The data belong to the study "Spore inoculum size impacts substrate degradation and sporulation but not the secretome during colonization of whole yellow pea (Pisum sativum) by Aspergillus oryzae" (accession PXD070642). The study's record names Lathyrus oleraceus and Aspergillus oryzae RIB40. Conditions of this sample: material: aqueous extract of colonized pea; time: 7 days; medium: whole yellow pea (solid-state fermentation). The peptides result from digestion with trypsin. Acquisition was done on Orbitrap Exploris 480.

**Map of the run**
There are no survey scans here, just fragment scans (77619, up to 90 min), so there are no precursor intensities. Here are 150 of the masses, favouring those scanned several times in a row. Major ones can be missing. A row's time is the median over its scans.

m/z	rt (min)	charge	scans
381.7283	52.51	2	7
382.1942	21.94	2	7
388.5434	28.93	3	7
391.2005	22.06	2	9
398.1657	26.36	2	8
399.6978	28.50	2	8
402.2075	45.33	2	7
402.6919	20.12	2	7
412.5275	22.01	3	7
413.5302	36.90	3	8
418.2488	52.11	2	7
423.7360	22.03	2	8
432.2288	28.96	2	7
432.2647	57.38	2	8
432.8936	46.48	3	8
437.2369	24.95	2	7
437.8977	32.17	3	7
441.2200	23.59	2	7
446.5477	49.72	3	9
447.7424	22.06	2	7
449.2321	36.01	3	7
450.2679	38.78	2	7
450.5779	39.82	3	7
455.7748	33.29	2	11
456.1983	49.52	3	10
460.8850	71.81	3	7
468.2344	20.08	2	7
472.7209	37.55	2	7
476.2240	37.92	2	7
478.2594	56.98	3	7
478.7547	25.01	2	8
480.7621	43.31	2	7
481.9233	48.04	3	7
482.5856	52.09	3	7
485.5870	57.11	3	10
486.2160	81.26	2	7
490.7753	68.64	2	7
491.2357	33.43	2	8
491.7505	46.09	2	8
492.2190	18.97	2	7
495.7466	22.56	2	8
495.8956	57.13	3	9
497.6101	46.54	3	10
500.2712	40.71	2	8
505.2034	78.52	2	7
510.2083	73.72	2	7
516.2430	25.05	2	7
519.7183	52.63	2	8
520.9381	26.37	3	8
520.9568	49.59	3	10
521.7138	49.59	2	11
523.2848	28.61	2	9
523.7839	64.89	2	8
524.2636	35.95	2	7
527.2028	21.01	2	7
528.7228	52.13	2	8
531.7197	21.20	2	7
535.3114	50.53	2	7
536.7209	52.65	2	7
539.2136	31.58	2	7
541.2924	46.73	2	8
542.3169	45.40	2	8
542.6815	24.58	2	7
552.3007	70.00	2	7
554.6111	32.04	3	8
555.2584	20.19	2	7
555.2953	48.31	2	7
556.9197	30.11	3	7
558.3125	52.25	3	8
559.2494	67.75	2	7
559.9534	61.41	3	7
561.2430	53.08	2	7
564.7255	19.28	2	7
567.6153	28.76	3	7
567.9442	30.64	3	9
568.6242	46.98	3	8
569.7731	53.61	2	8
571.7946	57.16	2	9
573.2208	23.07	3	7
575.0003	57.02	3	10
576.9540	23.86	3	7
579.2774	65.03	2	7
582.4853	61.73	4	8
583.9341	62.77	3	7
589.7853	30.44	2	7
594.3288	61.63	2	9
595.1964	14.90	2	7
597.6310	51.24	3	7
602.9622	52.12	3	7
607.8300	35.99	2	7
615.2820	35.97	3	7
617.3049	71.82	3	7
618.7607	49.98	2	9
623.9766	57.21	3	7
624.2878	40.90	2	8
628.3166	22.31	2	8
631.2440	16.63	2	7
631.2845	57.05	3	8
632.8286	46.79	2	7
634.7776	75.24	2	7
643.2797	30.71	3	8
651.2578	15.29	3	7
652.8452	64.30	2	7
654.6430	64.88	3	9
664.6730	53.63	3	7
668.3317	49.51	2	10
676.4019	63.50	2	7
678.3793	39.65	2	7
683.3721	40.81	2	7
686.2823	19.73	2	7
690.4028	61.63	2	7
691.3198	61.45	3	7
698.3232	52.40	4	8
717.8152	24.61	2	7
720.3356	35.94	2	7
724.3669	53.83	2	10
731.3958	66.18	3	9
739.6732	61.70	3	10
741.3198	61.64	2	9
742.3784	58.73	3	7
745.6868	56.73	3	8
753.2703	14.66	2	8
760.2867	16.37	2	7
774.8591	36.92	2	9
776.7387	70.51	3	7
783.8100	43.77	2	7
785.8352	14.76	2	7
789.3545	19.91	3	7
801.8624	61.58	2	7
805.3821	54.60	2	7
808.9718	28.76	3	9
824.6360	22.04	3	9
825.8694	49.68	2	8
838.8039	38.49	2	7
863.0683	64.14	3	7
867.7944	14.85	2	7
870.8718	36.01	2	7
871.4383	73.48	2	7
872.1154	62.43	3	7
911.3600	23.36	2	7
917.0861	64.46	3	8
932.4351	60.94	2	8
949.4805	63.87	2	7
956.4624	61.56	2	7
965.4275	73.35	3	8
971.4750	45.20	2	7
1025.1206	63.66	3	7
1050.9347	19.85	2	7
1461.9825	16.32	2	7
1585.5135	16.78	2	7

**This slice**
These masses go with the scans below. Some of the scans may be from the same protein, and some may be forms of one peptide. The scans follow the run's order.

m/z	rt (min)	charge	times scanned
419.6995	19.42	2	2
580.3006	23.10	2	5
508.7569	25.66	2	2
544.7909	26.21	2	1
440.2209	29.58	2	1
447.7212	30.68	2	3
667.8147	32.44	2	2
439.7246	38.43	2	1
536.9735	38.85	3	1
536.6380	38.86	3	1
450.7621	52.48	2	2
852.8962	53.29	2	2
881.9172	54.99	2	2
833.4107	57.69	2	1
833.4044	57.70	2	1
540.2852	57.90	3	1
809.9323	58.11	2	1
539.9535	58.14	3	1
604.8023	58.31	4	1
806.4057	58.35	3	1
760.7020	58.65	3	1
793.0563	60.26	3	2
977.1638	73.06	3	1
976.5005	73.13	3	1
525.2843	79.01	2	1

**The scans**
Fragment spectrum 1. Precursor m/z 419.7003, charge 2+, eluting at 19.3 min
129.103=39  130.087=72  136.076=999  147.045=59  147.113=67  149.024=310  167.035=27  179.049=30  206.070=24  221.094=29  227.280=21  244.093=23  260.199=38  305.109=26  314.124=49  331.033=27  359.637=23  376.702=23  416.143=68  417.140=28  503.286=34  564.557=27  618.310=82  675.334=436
Peptide call: YGDDQIK [high, 99%]
Annotation:
mz,ion
147.113,y_1
260.199,y_2
503.286,y_4
618.310,y_5
675.334,y_6
221.094,b_2
129.103,y_1-H2O
130.087,y_1-NH3
244.093,internal DQ
416.143,internal GDDQ
136.076,Imm-Y

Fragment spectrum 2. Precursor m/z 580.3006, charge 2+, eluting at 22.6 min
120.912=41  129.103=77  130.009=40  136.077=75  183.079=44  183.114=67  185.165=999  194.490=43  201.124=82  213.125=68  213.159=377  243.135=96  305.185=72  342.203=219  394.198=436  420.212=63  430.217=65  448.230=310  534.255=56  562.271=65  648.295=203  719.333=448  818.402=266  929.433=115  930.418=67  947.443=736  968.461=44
Peptide call: VIEVANNDGTK [high, 99%]
Annotation:
mz,ion
305.185,y_3
420.212,y_4
534.255,y_5
648.295,y_6
719.333,y_7
818.402,y_8
947.443,y_9
213.159,b_2
342.203,b_3
129.103,y_1-H2O
929.433,y_9-H2O
930.418,y_9-NH3
185.165,a_2
243.135,internal IE

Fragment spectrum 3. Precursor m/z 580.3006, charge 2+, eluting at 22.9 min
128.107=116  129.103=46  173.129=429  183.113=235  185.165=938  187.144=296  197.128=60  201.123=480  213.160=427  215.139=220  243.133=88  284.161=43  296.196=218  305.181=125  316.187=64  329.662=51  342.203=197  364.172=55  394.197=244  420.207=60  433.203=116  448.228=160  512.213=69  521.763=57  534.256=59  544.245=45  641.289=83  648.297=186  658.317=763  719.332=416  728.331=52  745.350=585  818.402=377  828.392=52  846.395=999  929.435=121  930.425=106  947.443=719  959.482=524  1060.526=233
The same precursor as scan 2 and at about the same time. The peaks in common include scan 2's b_3, y_3, y_4, y_5, y_6, y_7, y_8 and y_9.
Peptide call: VIEVANNDGTK [high, 99%]
Annotation:
mz,ion
305.181,y_3
420.207,y_4
534.256,y_5
648.297,y_6
719.332,y_7
818.402,y_8
947.443,y_9
1060.526,y_10
213.160,b_2
342.203,b_3
129.103,y_1-H2O
929.435,y_9-H2O
930.425,y_9-NH3
521.763,y_10-H2O 2+
185.165,a_2

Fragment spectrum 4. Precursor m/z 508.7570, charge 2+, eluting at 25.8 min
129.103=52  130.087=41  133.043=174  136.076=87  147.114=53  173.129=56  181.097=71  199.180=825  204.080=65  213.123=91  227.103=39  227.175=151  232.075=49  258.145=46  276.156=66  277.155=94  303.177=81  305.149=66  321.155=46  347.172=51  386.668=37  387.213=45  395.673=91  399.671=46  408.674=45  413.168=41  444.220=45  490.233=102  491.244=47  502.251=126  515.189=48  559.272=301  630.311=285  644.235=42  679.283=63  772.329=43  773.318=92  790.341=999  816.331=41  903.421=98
Peptide call: LIC(cam)AGPEEK [high, 99%]
Annotation:
mz,ion
147.114,y_1
276.156,y_2
502.251,y_4
559.272,y_5
630.311,y_6
790.341,y_7
395.673,y_7 2+
903.421,y_8
227.175,b_2
129.103,y_1-H2O
130.087,y_1-NH3
258.145,y_2-H2O
772.329,y_7-H2O
773.318,y_7-NH3
386.668,y_7-H2O 2+
199.180,a_2
204.080,internal C(cam)A-CO
227.103,internal PE
232.075,internal C(cam)A
413.168,internal GPEE
133.043,Imm-C(cam)

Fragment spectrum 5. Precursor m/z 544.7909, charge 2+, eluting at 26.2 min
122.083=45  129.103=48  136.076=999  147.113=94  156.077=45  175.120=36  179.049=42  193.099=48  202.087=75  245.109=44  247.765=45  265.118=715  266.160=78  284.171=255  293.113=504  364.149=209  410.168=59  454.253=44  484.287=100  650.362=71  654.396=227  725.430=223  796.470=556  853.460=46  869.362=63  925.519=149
Peptide call: YEAAGITVHK [high, 99%]
Annotation:
mz,ion
147.113,y_1
284.171,y_2
484.287,y_4
654.396,y_6
725.430,y_7
796.470,y_8
925.519,y_9
293.113,b_2
364.149,b_3
129.103,y_1-H2O
266.160,y_2-H2O
454.253,y_9-H2O 2+
265.118,a_2
136.076,Imm-Y

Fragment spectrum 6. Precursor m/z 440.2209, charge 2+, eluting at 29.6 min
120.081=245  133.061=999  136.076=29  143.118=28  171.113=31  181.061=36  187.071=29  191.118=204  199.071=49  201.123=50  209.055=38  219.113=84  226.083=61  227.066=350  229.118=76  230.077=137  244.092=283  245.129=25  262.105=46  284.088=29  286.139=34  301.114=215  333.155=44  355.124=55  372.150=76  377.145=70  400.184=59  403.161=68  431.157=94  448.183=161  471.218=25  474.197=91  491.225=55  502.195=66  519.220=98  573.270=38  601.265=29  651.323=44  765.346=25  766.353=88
Peptide call: IDYGHFK [fairly high, 85%]; else anything else [very low, 15%]
Annotation:
mz,ion
651.323,y_5
766.353,y_6
229.118,b_2
201.123,a_2
120.081,Imm-F
136.076,Imm-Y

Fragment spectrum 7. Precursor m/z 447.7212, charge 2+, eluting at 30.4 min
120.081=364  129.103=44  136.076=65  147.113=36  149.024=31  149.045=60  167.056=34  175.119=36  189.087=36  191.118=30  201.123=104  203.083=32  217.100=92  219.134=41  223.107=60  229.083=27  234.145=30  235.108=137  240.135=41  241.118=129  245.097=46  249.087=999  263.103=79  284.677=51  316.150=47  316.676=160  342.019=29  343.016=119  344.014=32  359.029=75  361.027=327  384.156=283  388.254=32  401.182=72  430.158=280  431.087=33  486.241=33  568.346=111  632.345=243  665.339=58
Peptide call: FDPM(ox)IQK [fairly high, 85%]; else anything else [very low, 15%]
Annotation:
mz,ion
147.113,y_1
388.254,y_3
632.345,y_5
316.676,y_5 2+
263.103,b_2
129.103,y_1-H2O
568.346,y_5-CH4SO
284.677,y_5-CH4SO 2+
235.108,a_2
486.241,internal PM(ox)IQ
120.081,Imm-F

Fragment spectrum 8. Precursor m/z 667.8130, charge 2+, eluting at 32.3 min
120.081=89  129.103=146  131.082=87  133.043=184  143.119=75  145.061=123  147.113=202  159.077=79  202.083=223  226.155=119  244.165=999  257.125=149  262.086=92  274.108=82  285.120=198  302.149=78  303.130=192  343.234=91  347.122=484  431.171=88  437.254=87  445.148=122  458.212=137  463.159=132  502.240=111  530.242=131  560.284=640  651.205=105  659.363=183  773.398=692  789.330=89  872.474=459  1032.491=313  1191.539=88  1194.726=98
Peptide call: SGGTC(cam)VNVGC(cam)VPK [high, 99%]
Annotation:
mz,ion
147.113,y_1
244.165,y_2
343.234,y_3
560.284,y_5
659.363,y_6
773.398,y_7
872.474,y_8
1032.491,y_9
145.061,b_2
202.083,b_3
303.130,b_4
463.159,b_5
129.103,y_1-H2O
226.155,y_2-H2O
285.120,b_4-H2O
445.148,b_5-H2O
131.082,internal GT-CO
159.077,internal GT
262.086,internal TC(cam)
431.171,internal NVGC(cam)
133.043,Imm-C(cam)

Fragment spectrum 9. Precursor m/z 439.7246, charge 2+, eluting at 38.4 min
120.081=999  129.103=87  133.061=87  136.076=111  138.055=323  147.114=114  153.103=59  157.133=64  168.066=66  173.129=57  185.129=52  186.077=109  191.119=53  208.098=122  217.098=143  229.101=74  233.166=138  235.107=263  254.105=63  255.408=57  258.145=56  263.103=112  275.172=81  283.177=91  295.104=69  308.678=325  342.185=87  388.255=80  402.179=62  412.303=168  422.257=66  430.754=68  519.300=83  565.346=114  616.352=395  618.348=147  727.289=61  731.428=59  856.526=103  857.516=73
Relative to scan 7, this peptide measures about 15.99 Da lighter. Shared peaks include scan 7's b_2, y_1 and y_3. Shifted by that mass, divided by the ion's charge: that scan's y_5 to 616.352, y_5 2+ to 308.678.
Peptide call: FDPMIQK [high, 99%]
Annotation:
mz,ion
147.114,y_1
275.172,y_2
388.255,y_3
519.300,y_4
616.352,y_5
308.678,y_5 2+
263.103,b_2
129.103,y_1-H2O
258.145,y_2-NH3
235.107,a_2
229.101,internal PM
342.185,internal PMI
120.081,Imm-F

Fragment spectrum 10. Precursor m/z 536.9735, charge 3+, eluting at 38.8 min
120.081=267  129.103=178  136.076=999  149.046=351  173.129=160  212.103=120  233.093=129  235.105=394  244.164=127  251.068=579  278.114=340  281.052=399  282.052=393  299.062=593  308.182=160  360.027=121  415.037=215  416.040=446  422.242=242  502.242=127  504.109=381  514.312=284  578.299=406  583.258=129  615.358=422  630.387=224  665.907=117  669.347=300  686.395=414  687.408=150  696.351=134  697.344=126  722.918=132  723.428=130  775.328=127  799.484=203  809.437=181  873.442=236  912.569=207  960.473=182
Peptide call: YNAPHILIATGGRPK picked at isotope +1 [high, 99%]
Annotation:
mz,ion
244.164,y_2
514.312,y_5
615.358,y_6
308.182,y_6 2+
686.395,y_7
799.484,y_8
912.569,y_9
630.387,y_12 2+
665.907,y_13 2+
722.918,y_14 2+
278.114,b_2
583.258,b_5
696.351,b_6
809.437,b_7
129.103,y_1-H2O
136.076,Imm-Y

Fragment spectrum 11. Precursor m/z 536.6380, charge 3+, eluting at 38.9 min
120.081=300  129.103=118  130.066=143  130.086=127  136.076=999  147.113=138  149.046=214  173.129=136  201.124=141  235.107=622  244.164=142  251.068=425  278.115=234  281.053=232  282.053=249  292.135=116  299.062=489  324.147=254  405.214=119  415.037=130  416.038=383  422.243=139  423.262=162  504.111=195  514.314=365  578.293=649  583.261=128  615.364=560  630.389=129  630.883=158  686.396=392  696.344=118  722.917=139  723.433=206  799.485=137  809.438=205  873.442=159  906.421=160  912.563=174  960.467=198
Peptide call: YNAPHILIATGGRPK [high, 99%]
Annotation:
mz,ion
147.113,y_1
244.164,y_2
514.314,y_5
615.364,y_6
686.396,y_7
799.485,y_8
912.563,y_9
630.389,y_12 2+
722.917,y_14 2+
278.115,b_2
583.261,b_5
292.135,b_5 2+
696.344,b_6
809.438,b_7
405.214,b_7 2+
129.103,y_1-H2O
130.086,y_1-NH3
136.076,Imm-Y

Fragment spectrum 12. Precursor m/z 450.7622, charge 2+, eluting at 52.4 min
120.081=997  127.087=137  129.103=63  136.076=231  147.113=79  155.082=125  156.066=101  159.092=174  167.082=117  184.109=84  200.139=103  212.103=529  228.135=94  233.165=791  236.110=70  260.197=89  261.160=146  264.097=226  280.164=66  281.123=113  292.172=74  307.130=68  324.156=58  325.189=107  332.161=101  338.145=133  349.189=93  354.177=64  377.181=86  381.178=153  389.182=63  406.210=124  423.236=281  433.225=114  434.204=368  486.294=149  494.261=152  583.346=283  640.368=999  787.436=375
Peptide call: LFGPPELK [high, 99%]
Annotation:
mz,ion
147.113,y_1
260.197,y_2
486.294,y_4
583.346,y_5
640.368,y_6
787.436,y_7
261.160,b_2
129.103,y_1-H2O
233.165,a_2
127.087,internal GP-CO
155.082,internal GP
324.156,internal PPE
381.178,internal GPPE
120.081,Imm-F

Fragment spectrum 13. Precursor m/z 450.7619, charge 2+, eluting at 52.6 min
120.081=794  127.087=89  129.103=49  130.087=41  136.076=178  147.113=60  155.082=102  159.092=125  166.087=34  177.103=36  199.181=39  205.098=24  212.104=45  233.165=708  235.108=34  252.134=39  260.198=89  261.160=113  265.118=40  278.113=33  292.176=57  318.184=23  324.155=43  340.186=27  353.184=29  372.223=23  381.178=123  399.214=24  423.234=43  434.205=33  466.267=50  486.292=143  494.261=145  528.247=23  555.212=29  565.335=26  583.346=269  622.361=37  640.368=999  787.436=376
Same precursor as scan 12 and at about the same time. The peaks in common include scan 12's b_2, y_1, y_2, y_4, y_5, y_6 and y_7.
Peptide call: LFGPPELK [high, 99%]
Annotation:
mz,ion
147.113,y_1
260.198,y_2
486.292,y_4
583.346,y_5
292.176,y_5 2+
640.368,y_6
787.436,y_7
261.160,b_2
318.184,b_3
129.103,y_1-H2O
130.087,y_1-NH3
565.335,y_5-H2O
622.361,y_6-H2O
233.165,a_2
127.087,internal GP-CO
155.082,internal GP
177.103,internal FG-CO
205.098,internal FG
252.134,internal GPP
324.155,internal PPE
340.186,internal PEL
381.178,internal GPPE
120.081,Imm-F

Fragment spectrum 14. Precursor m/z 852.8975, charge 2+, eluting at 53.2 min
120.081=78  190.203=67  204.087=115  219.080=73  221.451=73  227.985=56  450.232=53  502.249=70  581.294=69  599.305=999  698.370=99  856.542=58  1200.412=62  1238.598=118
Peptide call: FTAM(ox)YYDVVPPEEK [fairly high, 90%]
Annotation:
mz,ion
502.249,y_4
599.305,y_5
698.370,y_6
1238.598,y_10
581.294,y_5-H2O
219.080,internal AM(ox)
120.081,Imm-F

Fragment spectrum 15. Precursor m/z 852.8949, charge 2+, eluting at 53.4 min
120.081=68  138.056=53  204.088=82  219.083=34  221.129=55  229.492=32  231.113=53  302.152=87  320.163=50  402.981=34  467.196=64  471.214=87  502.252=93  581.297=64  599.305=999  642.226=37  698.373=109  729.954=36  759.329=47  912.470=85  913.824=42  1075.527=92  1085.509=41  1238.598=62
Same precursor as scan 14 and at about the same time. Shared peaks include that scan's y_4, y_5, y_6 and y_10.
Peptide call: FTAM(ox)YYDVVPPEEK [high, 99%]
Annotation:
mz,ion
502.252,y_4
599.305,y_5
698.373,y_6
912.470,y_8
1075.527,y_9
1238.598,y_10
320.163,b_3
467.196,b_4
581.297,y_5-H2O
231.113,b_2-H2O
302.152,b_3-H2O
221.129,a_2
120.081,Imm-F

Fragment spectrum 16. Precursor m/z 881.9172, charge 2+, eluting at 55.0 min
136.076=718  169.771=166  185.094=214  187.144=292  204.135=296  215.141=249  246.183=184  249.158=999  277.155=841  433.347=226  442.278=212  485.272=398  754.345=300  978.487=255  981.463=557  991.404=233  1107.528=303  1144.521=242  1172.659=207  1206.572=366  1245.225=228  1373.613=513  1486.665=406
Peptide call: LYINDYNLDSANYGK [fairly high, 90%]
Annotation:
mz,ion
204.135,y_2
754.345,y_7
981.463,y_9
1144.521,y_10
1373.613,y_12
1486.665,y_13
277.155,b_2
249.158,a_2
136.076,Imm-Y

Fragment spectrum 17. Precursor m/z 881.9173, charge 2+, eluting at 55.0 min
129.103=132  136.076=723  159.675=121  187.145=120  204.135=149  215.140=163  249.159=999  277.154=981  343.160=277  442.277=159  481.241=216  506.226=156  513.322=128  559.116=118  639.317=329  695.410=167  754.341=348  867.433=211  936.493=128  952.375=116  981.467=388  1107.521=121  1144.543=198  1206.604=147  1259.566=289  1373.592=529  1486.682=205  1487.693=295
Same precursor as scan 16 and at about the same time. The peaks in common include that scan's b_2, y_2, y_7, y_9, y_10, y_12 and y_13.
Peptide call: LYINDYNLDSANYGK [high, 99%]
Annotation:
mz,ion
204.135,y_2
481.241,y_4
639.317,y_6
754.341,y_7
867.433,y_8
981.467,y_9
1144.543,y_10
1259.566,y_11
1373.592,y_12
1486.682,y_13
277.154,b_2
129.103,y_1-H2O
1107.521,b_9-NH3
249.159,a_2
343.160,internal IND
506.226,internal YIND
136.076,Imm-Y
1487.693,y_13 13C

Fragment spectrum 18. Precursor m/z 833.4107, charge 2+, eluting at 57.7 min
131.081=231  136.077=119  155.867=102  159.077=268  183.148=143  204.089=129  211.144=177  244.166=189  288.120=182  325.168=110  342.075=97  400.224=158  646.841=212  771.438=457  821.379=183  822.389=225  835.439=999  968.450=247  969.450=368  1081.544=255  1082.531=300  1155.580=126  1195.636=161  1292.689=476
Peptide call: SAESPLLFDGNYQPK [fairly high, 90%]
Annotation:
mz,ion
244.166,y_2
821.379,y_7
968.450,y_8
159.077,b_2
288.120,b_3
131.081,a_2
136.077,Imm-Y

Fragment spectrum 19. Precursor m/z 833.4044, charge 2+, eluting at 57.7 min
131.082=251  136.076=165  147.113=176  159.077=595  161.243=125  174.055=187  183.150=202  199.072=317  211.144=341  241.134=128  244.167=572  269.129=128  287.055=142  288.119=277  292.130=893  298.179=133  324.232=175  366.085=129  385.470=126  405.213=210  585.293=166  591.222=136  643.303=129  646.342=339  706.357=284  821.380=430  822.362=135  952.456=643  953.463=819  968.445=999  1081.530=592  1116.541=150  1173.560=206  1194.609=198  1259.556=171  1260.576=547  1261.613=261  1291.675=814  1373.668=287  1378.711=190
Same precursor as scan 18 and at about the same time. The peaks in common include scan 18's b_2, b_3, y_2, y_7 and y_8.
Peptide call: SAESPLLFDGNYQPK [high, 99%]
Annotation:
mz,ion
147.113,y_1
244.167,y_2
706.357,y_6
821.380,y_7
968.445,y_8
1081.530,y_9
1194.609,y_10
1291.675,y_11
646.342,y_11 2+
1378.711,y_12
159.077,b_2
288.119,b_3
585.293,b_6
131.082,a_2
183.150,internal PL-CO
211.144,internal PL
292.130,internal YQ
298.179,internal SPL
136.076,Imm-Y

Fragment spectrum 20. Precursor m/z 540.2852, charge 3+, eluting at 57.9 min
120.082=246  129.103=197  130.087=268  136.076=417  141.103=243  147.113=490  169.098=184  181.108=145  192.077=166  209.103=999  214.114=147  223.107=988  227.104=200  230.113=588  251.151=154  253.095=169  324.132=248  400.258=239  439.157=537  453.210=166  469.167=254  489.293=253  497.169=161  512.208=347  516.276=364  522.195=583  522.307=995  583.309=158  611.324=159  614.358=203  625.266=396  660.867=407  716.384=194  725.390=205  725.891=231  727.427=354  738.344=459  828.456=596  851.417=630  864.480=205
Peptide call: APEVEDLHLDVPGVK picked at isotope +1 [high, 99%]
Annotation:
mz,ion
147.113,y_1
400.258,y_4
614.358,y_6
727.427,y_7
864.480,y_8
489.293,y_9 2+
611.324,y_11 2+
660.867,y_12 2+
725.390,y_13 2+
516.276,y_14 3+
169.098,b_2
129.103,y_1-H2O
130.087,y_1-NH3
716.384,y_13-H2O 2+
141.103,a_2
725.891,y_13 2+ 13C

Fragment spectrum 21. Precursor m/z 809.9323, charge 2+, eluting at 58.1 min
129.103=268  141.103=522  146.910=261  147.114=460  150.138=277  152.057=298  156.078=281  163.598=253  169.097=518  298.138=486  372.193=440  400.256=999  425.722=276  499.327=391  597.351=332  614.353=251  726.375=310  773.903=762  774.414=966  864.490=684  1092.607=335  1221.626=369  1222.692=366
Peptide call: APEVEDLHLDVPGVK picked at isotope +1 [high, 99%]
Annotation:
mz,ion
147.114,y_1
400.256,y_4
499.327,y_5
614.353,y_6
864.490,y_8
1092.607,y_10
1221.626,y_11
773.903,y_14 2+
169.097,b_2
298.138,b_3
129.103,y_1-H2O
141.103,a_2

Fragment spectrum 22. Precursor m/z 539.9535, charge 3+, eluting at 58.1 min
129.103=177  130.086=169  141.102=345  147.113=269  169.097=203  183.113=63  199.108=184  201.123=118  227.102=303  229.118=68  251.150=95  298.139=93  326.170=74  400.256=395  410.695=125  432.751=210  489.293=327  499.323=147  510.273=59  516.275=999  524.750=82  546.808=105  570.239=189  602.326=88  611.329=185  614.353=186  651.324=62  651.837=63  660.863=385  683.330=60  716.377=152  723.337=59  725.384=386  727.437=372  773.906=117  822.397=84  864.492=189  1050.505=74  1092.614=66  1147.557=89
Peptide call: APEVEDLHLDVPGVK [high, 99%]
Annotation:
mz,ion
147.113,y_1
400.256,y_4
499.323,y_5
614.353,y_6
727.437,y_7
864.492,y_8
432.751,y_8 2+
489.293,y_9 2+
1092.614,y_10
546.808,y_10 2+
611.329,y_11 2+
660.863,y_12 2+
725.384,y_13 2+
773.906,y_14 2+
516.275,y_14 3+
169.097,b_2
298.139,b_3
129.103,y_1-H2O
130.086,y_1-NH3
602.326,y_11-H2O 2+
716.377,y_13-H2O 2+
141.102,a_2
199.108,internal PE-CO
201.123,internal EV-CO
227.102,internal PE
229.118,internal EV
251.150,internal LH
326.170,internal PEV
570.239,internal PEVED
683.330,internal PEVEDL

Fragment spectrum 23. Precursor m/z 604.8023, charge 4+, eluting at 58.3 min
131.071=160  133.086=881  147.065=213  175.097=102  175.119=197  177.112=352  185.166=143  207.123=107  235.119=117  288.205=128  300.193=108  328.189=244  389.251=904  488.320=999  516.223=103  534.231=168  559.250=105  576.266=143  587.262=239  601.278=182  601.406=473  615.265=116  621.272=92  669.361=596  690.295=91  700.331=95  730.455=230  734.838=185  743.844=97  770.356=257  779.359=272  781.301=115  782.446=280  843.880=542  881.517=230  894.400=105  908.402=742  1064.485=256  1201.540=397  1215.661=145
Peptide call: RDFDSC(cam)VAIHPTSAEELVTLR [high, 99%]
Annotation:
mz,ion
175.119,y_1
288.205,y_2
389.251,y_3
488.320,y_4
601.406,y_5
730.455,y_6
1215.661,y_11
534.231,b_4
621.272,b_5
781.301,b_6
1064.485,b_9
1201.540,b_10
601.278,b_10 2+
700.331,b_12 2+
743.844,b_13 2+
779.359,b_14 2+
843.880,b_15 2+
908.402,b_16 2+
516.223,b_4-H2O
734.838,b_13-H2O 2+
770.356,b_14-H2O 2+
207.123,internal HP-CO
235.119,internal HP
615.265,internal PTSAEE

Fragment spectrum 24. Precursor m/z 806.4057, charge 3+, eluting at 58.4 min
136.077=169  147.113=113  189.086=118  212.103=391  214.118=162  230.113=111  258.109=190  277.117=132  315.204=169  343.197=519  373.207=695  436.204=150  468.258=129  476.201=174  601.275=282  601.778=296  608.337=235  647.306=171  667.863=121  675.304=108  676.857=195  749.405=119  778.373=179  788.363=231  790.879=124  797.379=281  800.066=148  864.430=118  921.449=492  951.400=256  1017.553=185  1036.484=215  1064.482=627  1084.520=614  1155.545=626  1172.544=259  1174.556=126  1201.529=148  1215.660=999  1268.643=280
Peptide call: RDFDSC(cam)VAIHPTSAEELVTLR picked at isotope +1 [low, 60%]; else anything else [low, 40%]
Annotation:
mz,ion
1017.553,y_9
1215.660,y_11
608.337,y_11 2+
676.857,y_12 2+
951.400,b_8
476.201,b_8 2+
1064.482,b_9
1201.529,b_10
601.275,b_10 2+
667.863,y_12-H2O 2+
1036.484,a_9
800.066,p-H2O 3+
601.778,b_10 2+ 13C

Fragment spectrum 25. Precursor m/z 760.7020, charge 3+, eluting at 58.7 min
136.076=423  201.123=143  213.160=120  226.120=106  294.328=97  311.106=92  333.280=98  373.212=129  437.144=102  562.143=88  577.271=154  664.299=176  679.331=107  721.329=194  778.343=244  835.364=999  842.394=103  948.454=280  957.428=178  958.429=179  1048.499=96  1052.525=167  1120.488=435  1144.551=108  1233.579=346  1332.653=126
Peptide call: PVEPQQYDYIVLGGGSGGSGSGR [high, 99%]
Annotation:
mz,ion
577.271,y_7
664.299,y_8
721.329,y_9
778.343,y_10
835.364,y_11
948.454,y_12
679.331,b_6
842.394,b_7
957.428,b_8
1120.488,b_9
1233.579,b_10
1332.653,b_11
213.160,internal IV
226.120,internal PQ
136.076,Imm-Y
958.429,b_8 13C

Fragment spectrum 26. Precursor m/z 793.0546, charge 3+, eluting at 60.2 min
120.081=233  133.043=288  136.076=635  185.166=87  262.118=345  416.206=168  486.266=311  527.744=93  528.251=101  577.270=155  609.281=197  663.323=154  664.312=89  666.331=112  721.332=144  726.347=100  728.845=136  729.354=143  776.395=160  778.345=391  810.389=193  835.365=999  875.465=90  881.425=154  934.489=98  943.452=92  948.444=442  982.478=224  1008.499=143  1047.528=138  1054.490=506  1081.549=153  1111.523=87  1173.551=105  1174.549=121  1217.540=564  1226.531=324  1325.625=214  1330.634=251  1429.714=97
Compared with scan 25, the neutral mass is about 97.06 Da heavier. Recurring here: that scan's y_7, y_8, y_9, y_10, y_11 and y_12. Shifted by that mass: scan 25's b_6 to 776.395 (b_7 here), b_8 to 1054.490 (b_9 here), b_9 to 1217.540 (b_10 here), b_10 to 1330.634 (b_11 here), b_11 to 1429.714 (b_12 here).
Peptide call: PPVEPQQYDYIVLGGGSGGSGSGR [fairly high, 90%]
Annotation:
mz,ion
577.270,y_7
664.312,y_8
721.332,y_9
778.345,y_10
835.365,y_11
948.444,y_12
1047.528,y_13
776.395,b_7
1054.490,b_9
1217.540,b_10
1330.634,b_11
1429.714,b_12
136.076,Imm-Y

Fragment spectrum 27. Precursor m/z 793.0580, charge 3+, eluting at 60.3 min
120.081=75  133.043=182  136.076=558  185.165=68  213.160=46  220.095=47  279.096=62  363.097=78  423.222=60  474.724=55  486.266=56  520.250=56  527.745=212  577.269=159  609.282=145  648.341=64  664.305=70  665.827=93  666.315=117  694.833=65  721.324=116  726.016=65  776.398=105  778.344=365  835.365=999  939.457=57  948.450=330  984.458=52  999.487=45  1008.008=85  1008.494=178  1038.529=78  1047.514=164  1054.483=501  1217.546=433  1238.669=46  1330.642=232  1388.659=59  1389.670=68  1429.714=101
The same precursor as scan 26 and at about the same time. The peaks in common include scan 26's b_12, y_7, y_8, y_9, y_10, y_11, y_12 and y_13.
Peptide call: PPVEPQQYDYIVLGGGSGGSGSGR [fairly high, 90%]
Annotation:
mz,ion
520.250,y_6
577.269,y_7
664.305,y_8
721.324,y_9
778.344,y_10
835.365,y_11
948.450,y_12
474.724,y_12 2+
1047.514,y_13
423.222,b_4
648.341,b_6
776.398,b_7
939.457,b_8
1054.483,b_9
1217.546,b_10
1330.642,b_11
1429.714,b_12
185.165,internal IV-CO
213.160,internal IV
279.096,internal YD
136.076,Imm-Y

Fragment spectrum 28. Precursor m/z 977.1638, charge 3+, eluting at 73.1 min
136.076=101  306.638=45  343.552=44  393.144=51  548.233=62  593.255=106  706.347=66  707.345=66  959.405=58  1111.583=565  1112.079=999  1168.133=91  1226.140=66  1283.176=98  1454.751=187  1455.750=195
Peptide call: LSYDNIPTVVFSHPEVGTVGLTEPEAR picked at isotope +2 [low, 60%]; else anything else [low, 40%]
Annotation:
mz,ion
1454.751,y_14
1111.583,y_21 2+
1168.133,y_22 2+
593.255,b_5
706.347,b_6
1455.750,b_13-H2O
393.144,internal YDN
136.076,Imm-Y
707.345,b_6 13C
1112.079,y_21 2+ 13C

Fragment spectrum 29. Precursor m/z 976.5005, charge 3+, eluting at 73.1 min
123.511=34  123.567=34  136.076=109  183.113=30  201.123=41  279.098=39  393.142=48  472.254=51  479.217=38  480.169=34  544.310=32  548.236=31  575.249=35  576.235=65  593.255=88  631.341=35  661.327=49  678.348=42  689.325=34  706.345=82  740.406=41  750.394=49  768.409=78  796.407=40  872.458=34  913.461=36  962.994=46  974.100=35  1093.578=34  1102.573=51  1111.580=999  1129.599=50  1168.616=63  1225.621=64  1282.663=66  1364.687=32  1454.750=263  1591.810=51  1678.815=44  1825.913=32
Peptide call: LSYDNIPTVVFSHPEVGTVGLTEPEAR [high, 99%]
Annotation:
mz,ion
472.254,y_4
872.458,y_8
1129.599,y_11
1454.750,y_14
1591.810,y_15
796.407,y_15 2+
1678.815,y_16
1825.913,y_17
913.461,y_17 2+
962.994,y_18 2+
1111.580,y_21 2+
1282.663,y_24 2+
201.123,b_2
479.217,b_4
593.255,b_5
706.345,b_6
1102.573,b_10
183.113,b_2-H2O
575.249,b_5-H2O
576.235,b_5-NH3
689.325,b_6-NH3
678.348,a_6
279.098,internal YD
393.142,internal YDN
136.076,Imm-Y

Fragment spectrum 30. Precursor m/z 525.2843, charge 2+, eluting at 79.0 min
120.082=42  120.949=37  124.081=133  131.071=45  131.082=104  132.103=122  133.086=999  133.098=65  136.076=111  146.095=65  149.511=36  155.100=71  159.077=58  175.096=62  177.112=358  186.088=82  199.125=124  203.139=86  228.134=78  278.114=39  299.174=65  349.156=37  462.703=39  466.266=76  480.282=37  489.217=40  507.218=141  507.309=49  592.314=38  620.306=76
Peptide call: SAYNAILNAL [high, 99%]
Annotation:
mz,ion
132.103,y_1
203.139,y_2
159.077,b_2
507.218,b_5
620.306,b_6
299.174,y_3-H2O
489.217,b_5-H2O
131.082,a_2
592.314,a_6
136.076,Imm-Y

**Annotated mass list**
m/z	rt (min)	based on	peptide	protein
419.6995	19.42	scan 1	YGDDQIK	Glutathione reductase (Q2UQV0)
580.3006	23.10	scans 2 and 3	VIEVANNDGTK	Glutathione reductase (Q2UQV0)
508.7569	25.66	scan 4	LIC(cam)AGPEEK	Glutathione reductase (Q2UQV0)
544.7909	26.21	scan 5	YEAAGITVHK	Glutathione reductase (Q2UQV0)
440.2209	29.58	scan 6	IDYGHFK	Glutathione reductase (Q2UQV0)
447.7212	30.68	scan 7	FDPM(ox)IQK	Glutathione reductase (Q2UQV0)
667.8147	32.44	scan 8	SGGTC(cam)VNVGC(cam)VPK	Glutathione reductase (Q2UQV0)
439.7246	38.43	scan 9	FDPMIQK	Glutathione reductase (Q2UQV0)
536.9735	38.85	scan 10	YNAPHILIATGGRPK picked at isotope +1	Glutathione reductase (Q2UQV0)
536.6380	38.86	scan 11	YNAPHILIATGGRPK	Glutathione reductase (Q2UQV0)
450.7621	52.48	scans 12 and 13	LFGPPELK	Glutathione reductase (Q2UQV0)
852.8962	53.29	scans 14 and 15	FTAM(ox)YYDVVPPEEK	Glutathione reductase (Q2UQV0)
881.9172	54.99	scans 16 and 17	LYINDYNLDSANYGK	xynF3
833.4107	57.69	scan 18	SAESPLLFDGNYQPK	xynF3
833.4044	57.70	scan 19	SAESPLLFDGNYQPK	xynF3
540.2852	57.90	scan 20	APEVEDLHLDVPGVK picked at isotope +1	Glutathione reductase (Q2UQV0)
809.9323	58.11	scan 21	APEVEDLHLDVPGVK picked at isotope +1	Glutathione reductase (Q2UQV0)
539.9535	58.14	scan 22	APEVEDLHLDVPGVK	Glutathione reductase (Q2UQV0)
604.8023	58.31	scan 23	RDFDSC(cam)VAIHPTSAEELVTLR	Glutathione reductase (Q2UQV0)
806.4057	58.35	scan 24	RDFDSC(cam)VAIHPTSAEELVTLR picked at isotope +1 (uncertain)	Glutathione reductase (Q2UQV0), if the peptide is right
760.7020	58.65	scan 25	PVEPQQYDYIVLGGGSGGSGSGR	Glutathione reductase (Q2UQV0)
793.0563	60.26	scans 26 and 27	PPVEPQQYDYIVLGGGSGGSGSGR	Glutathione reductase (Q2UQV0)
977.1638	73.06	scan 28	LSYDNIPTVVFSHPEVGTVGLTEPEAR picked at isotope +2 (uncertain)	Glutathione reductase (Q2UQV0), if the peptide is right
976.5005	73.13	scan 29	LSYDNIPTVVFSHPEVGTVGLTEPEAR	Glutathione reductase (Q2UQV0)
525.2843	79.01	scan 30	SAYNAILNAL	xynF3

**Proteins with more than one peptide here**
- Scans 1, 2, 3, 4, 5, 6, 7, 8, 9, 10, 11, 12, 13, 14, 15, 20, 21, 22, 23, 25, 26, 27 and 29: 15 peptides of Glutathione reductase (AO090005001092, Q2UQV0). These scans cover residues 2-25, 43-55, 84-90, 127-137, 140-154, 216-222, 228-237, 280-294, 341-348, 352-378, 381-387, 393-406, 415-423 and 452-472 of its 472 residues. Scans 24 and 28 may belong here too.
- Scans 16, 17, 18, 19 and 30: 3 peptides of Endo-1,4-beta-xylanase F3 (xynF3, Q96VB6). These scans cover residues 191-205 and 299-323 of its 323 residues.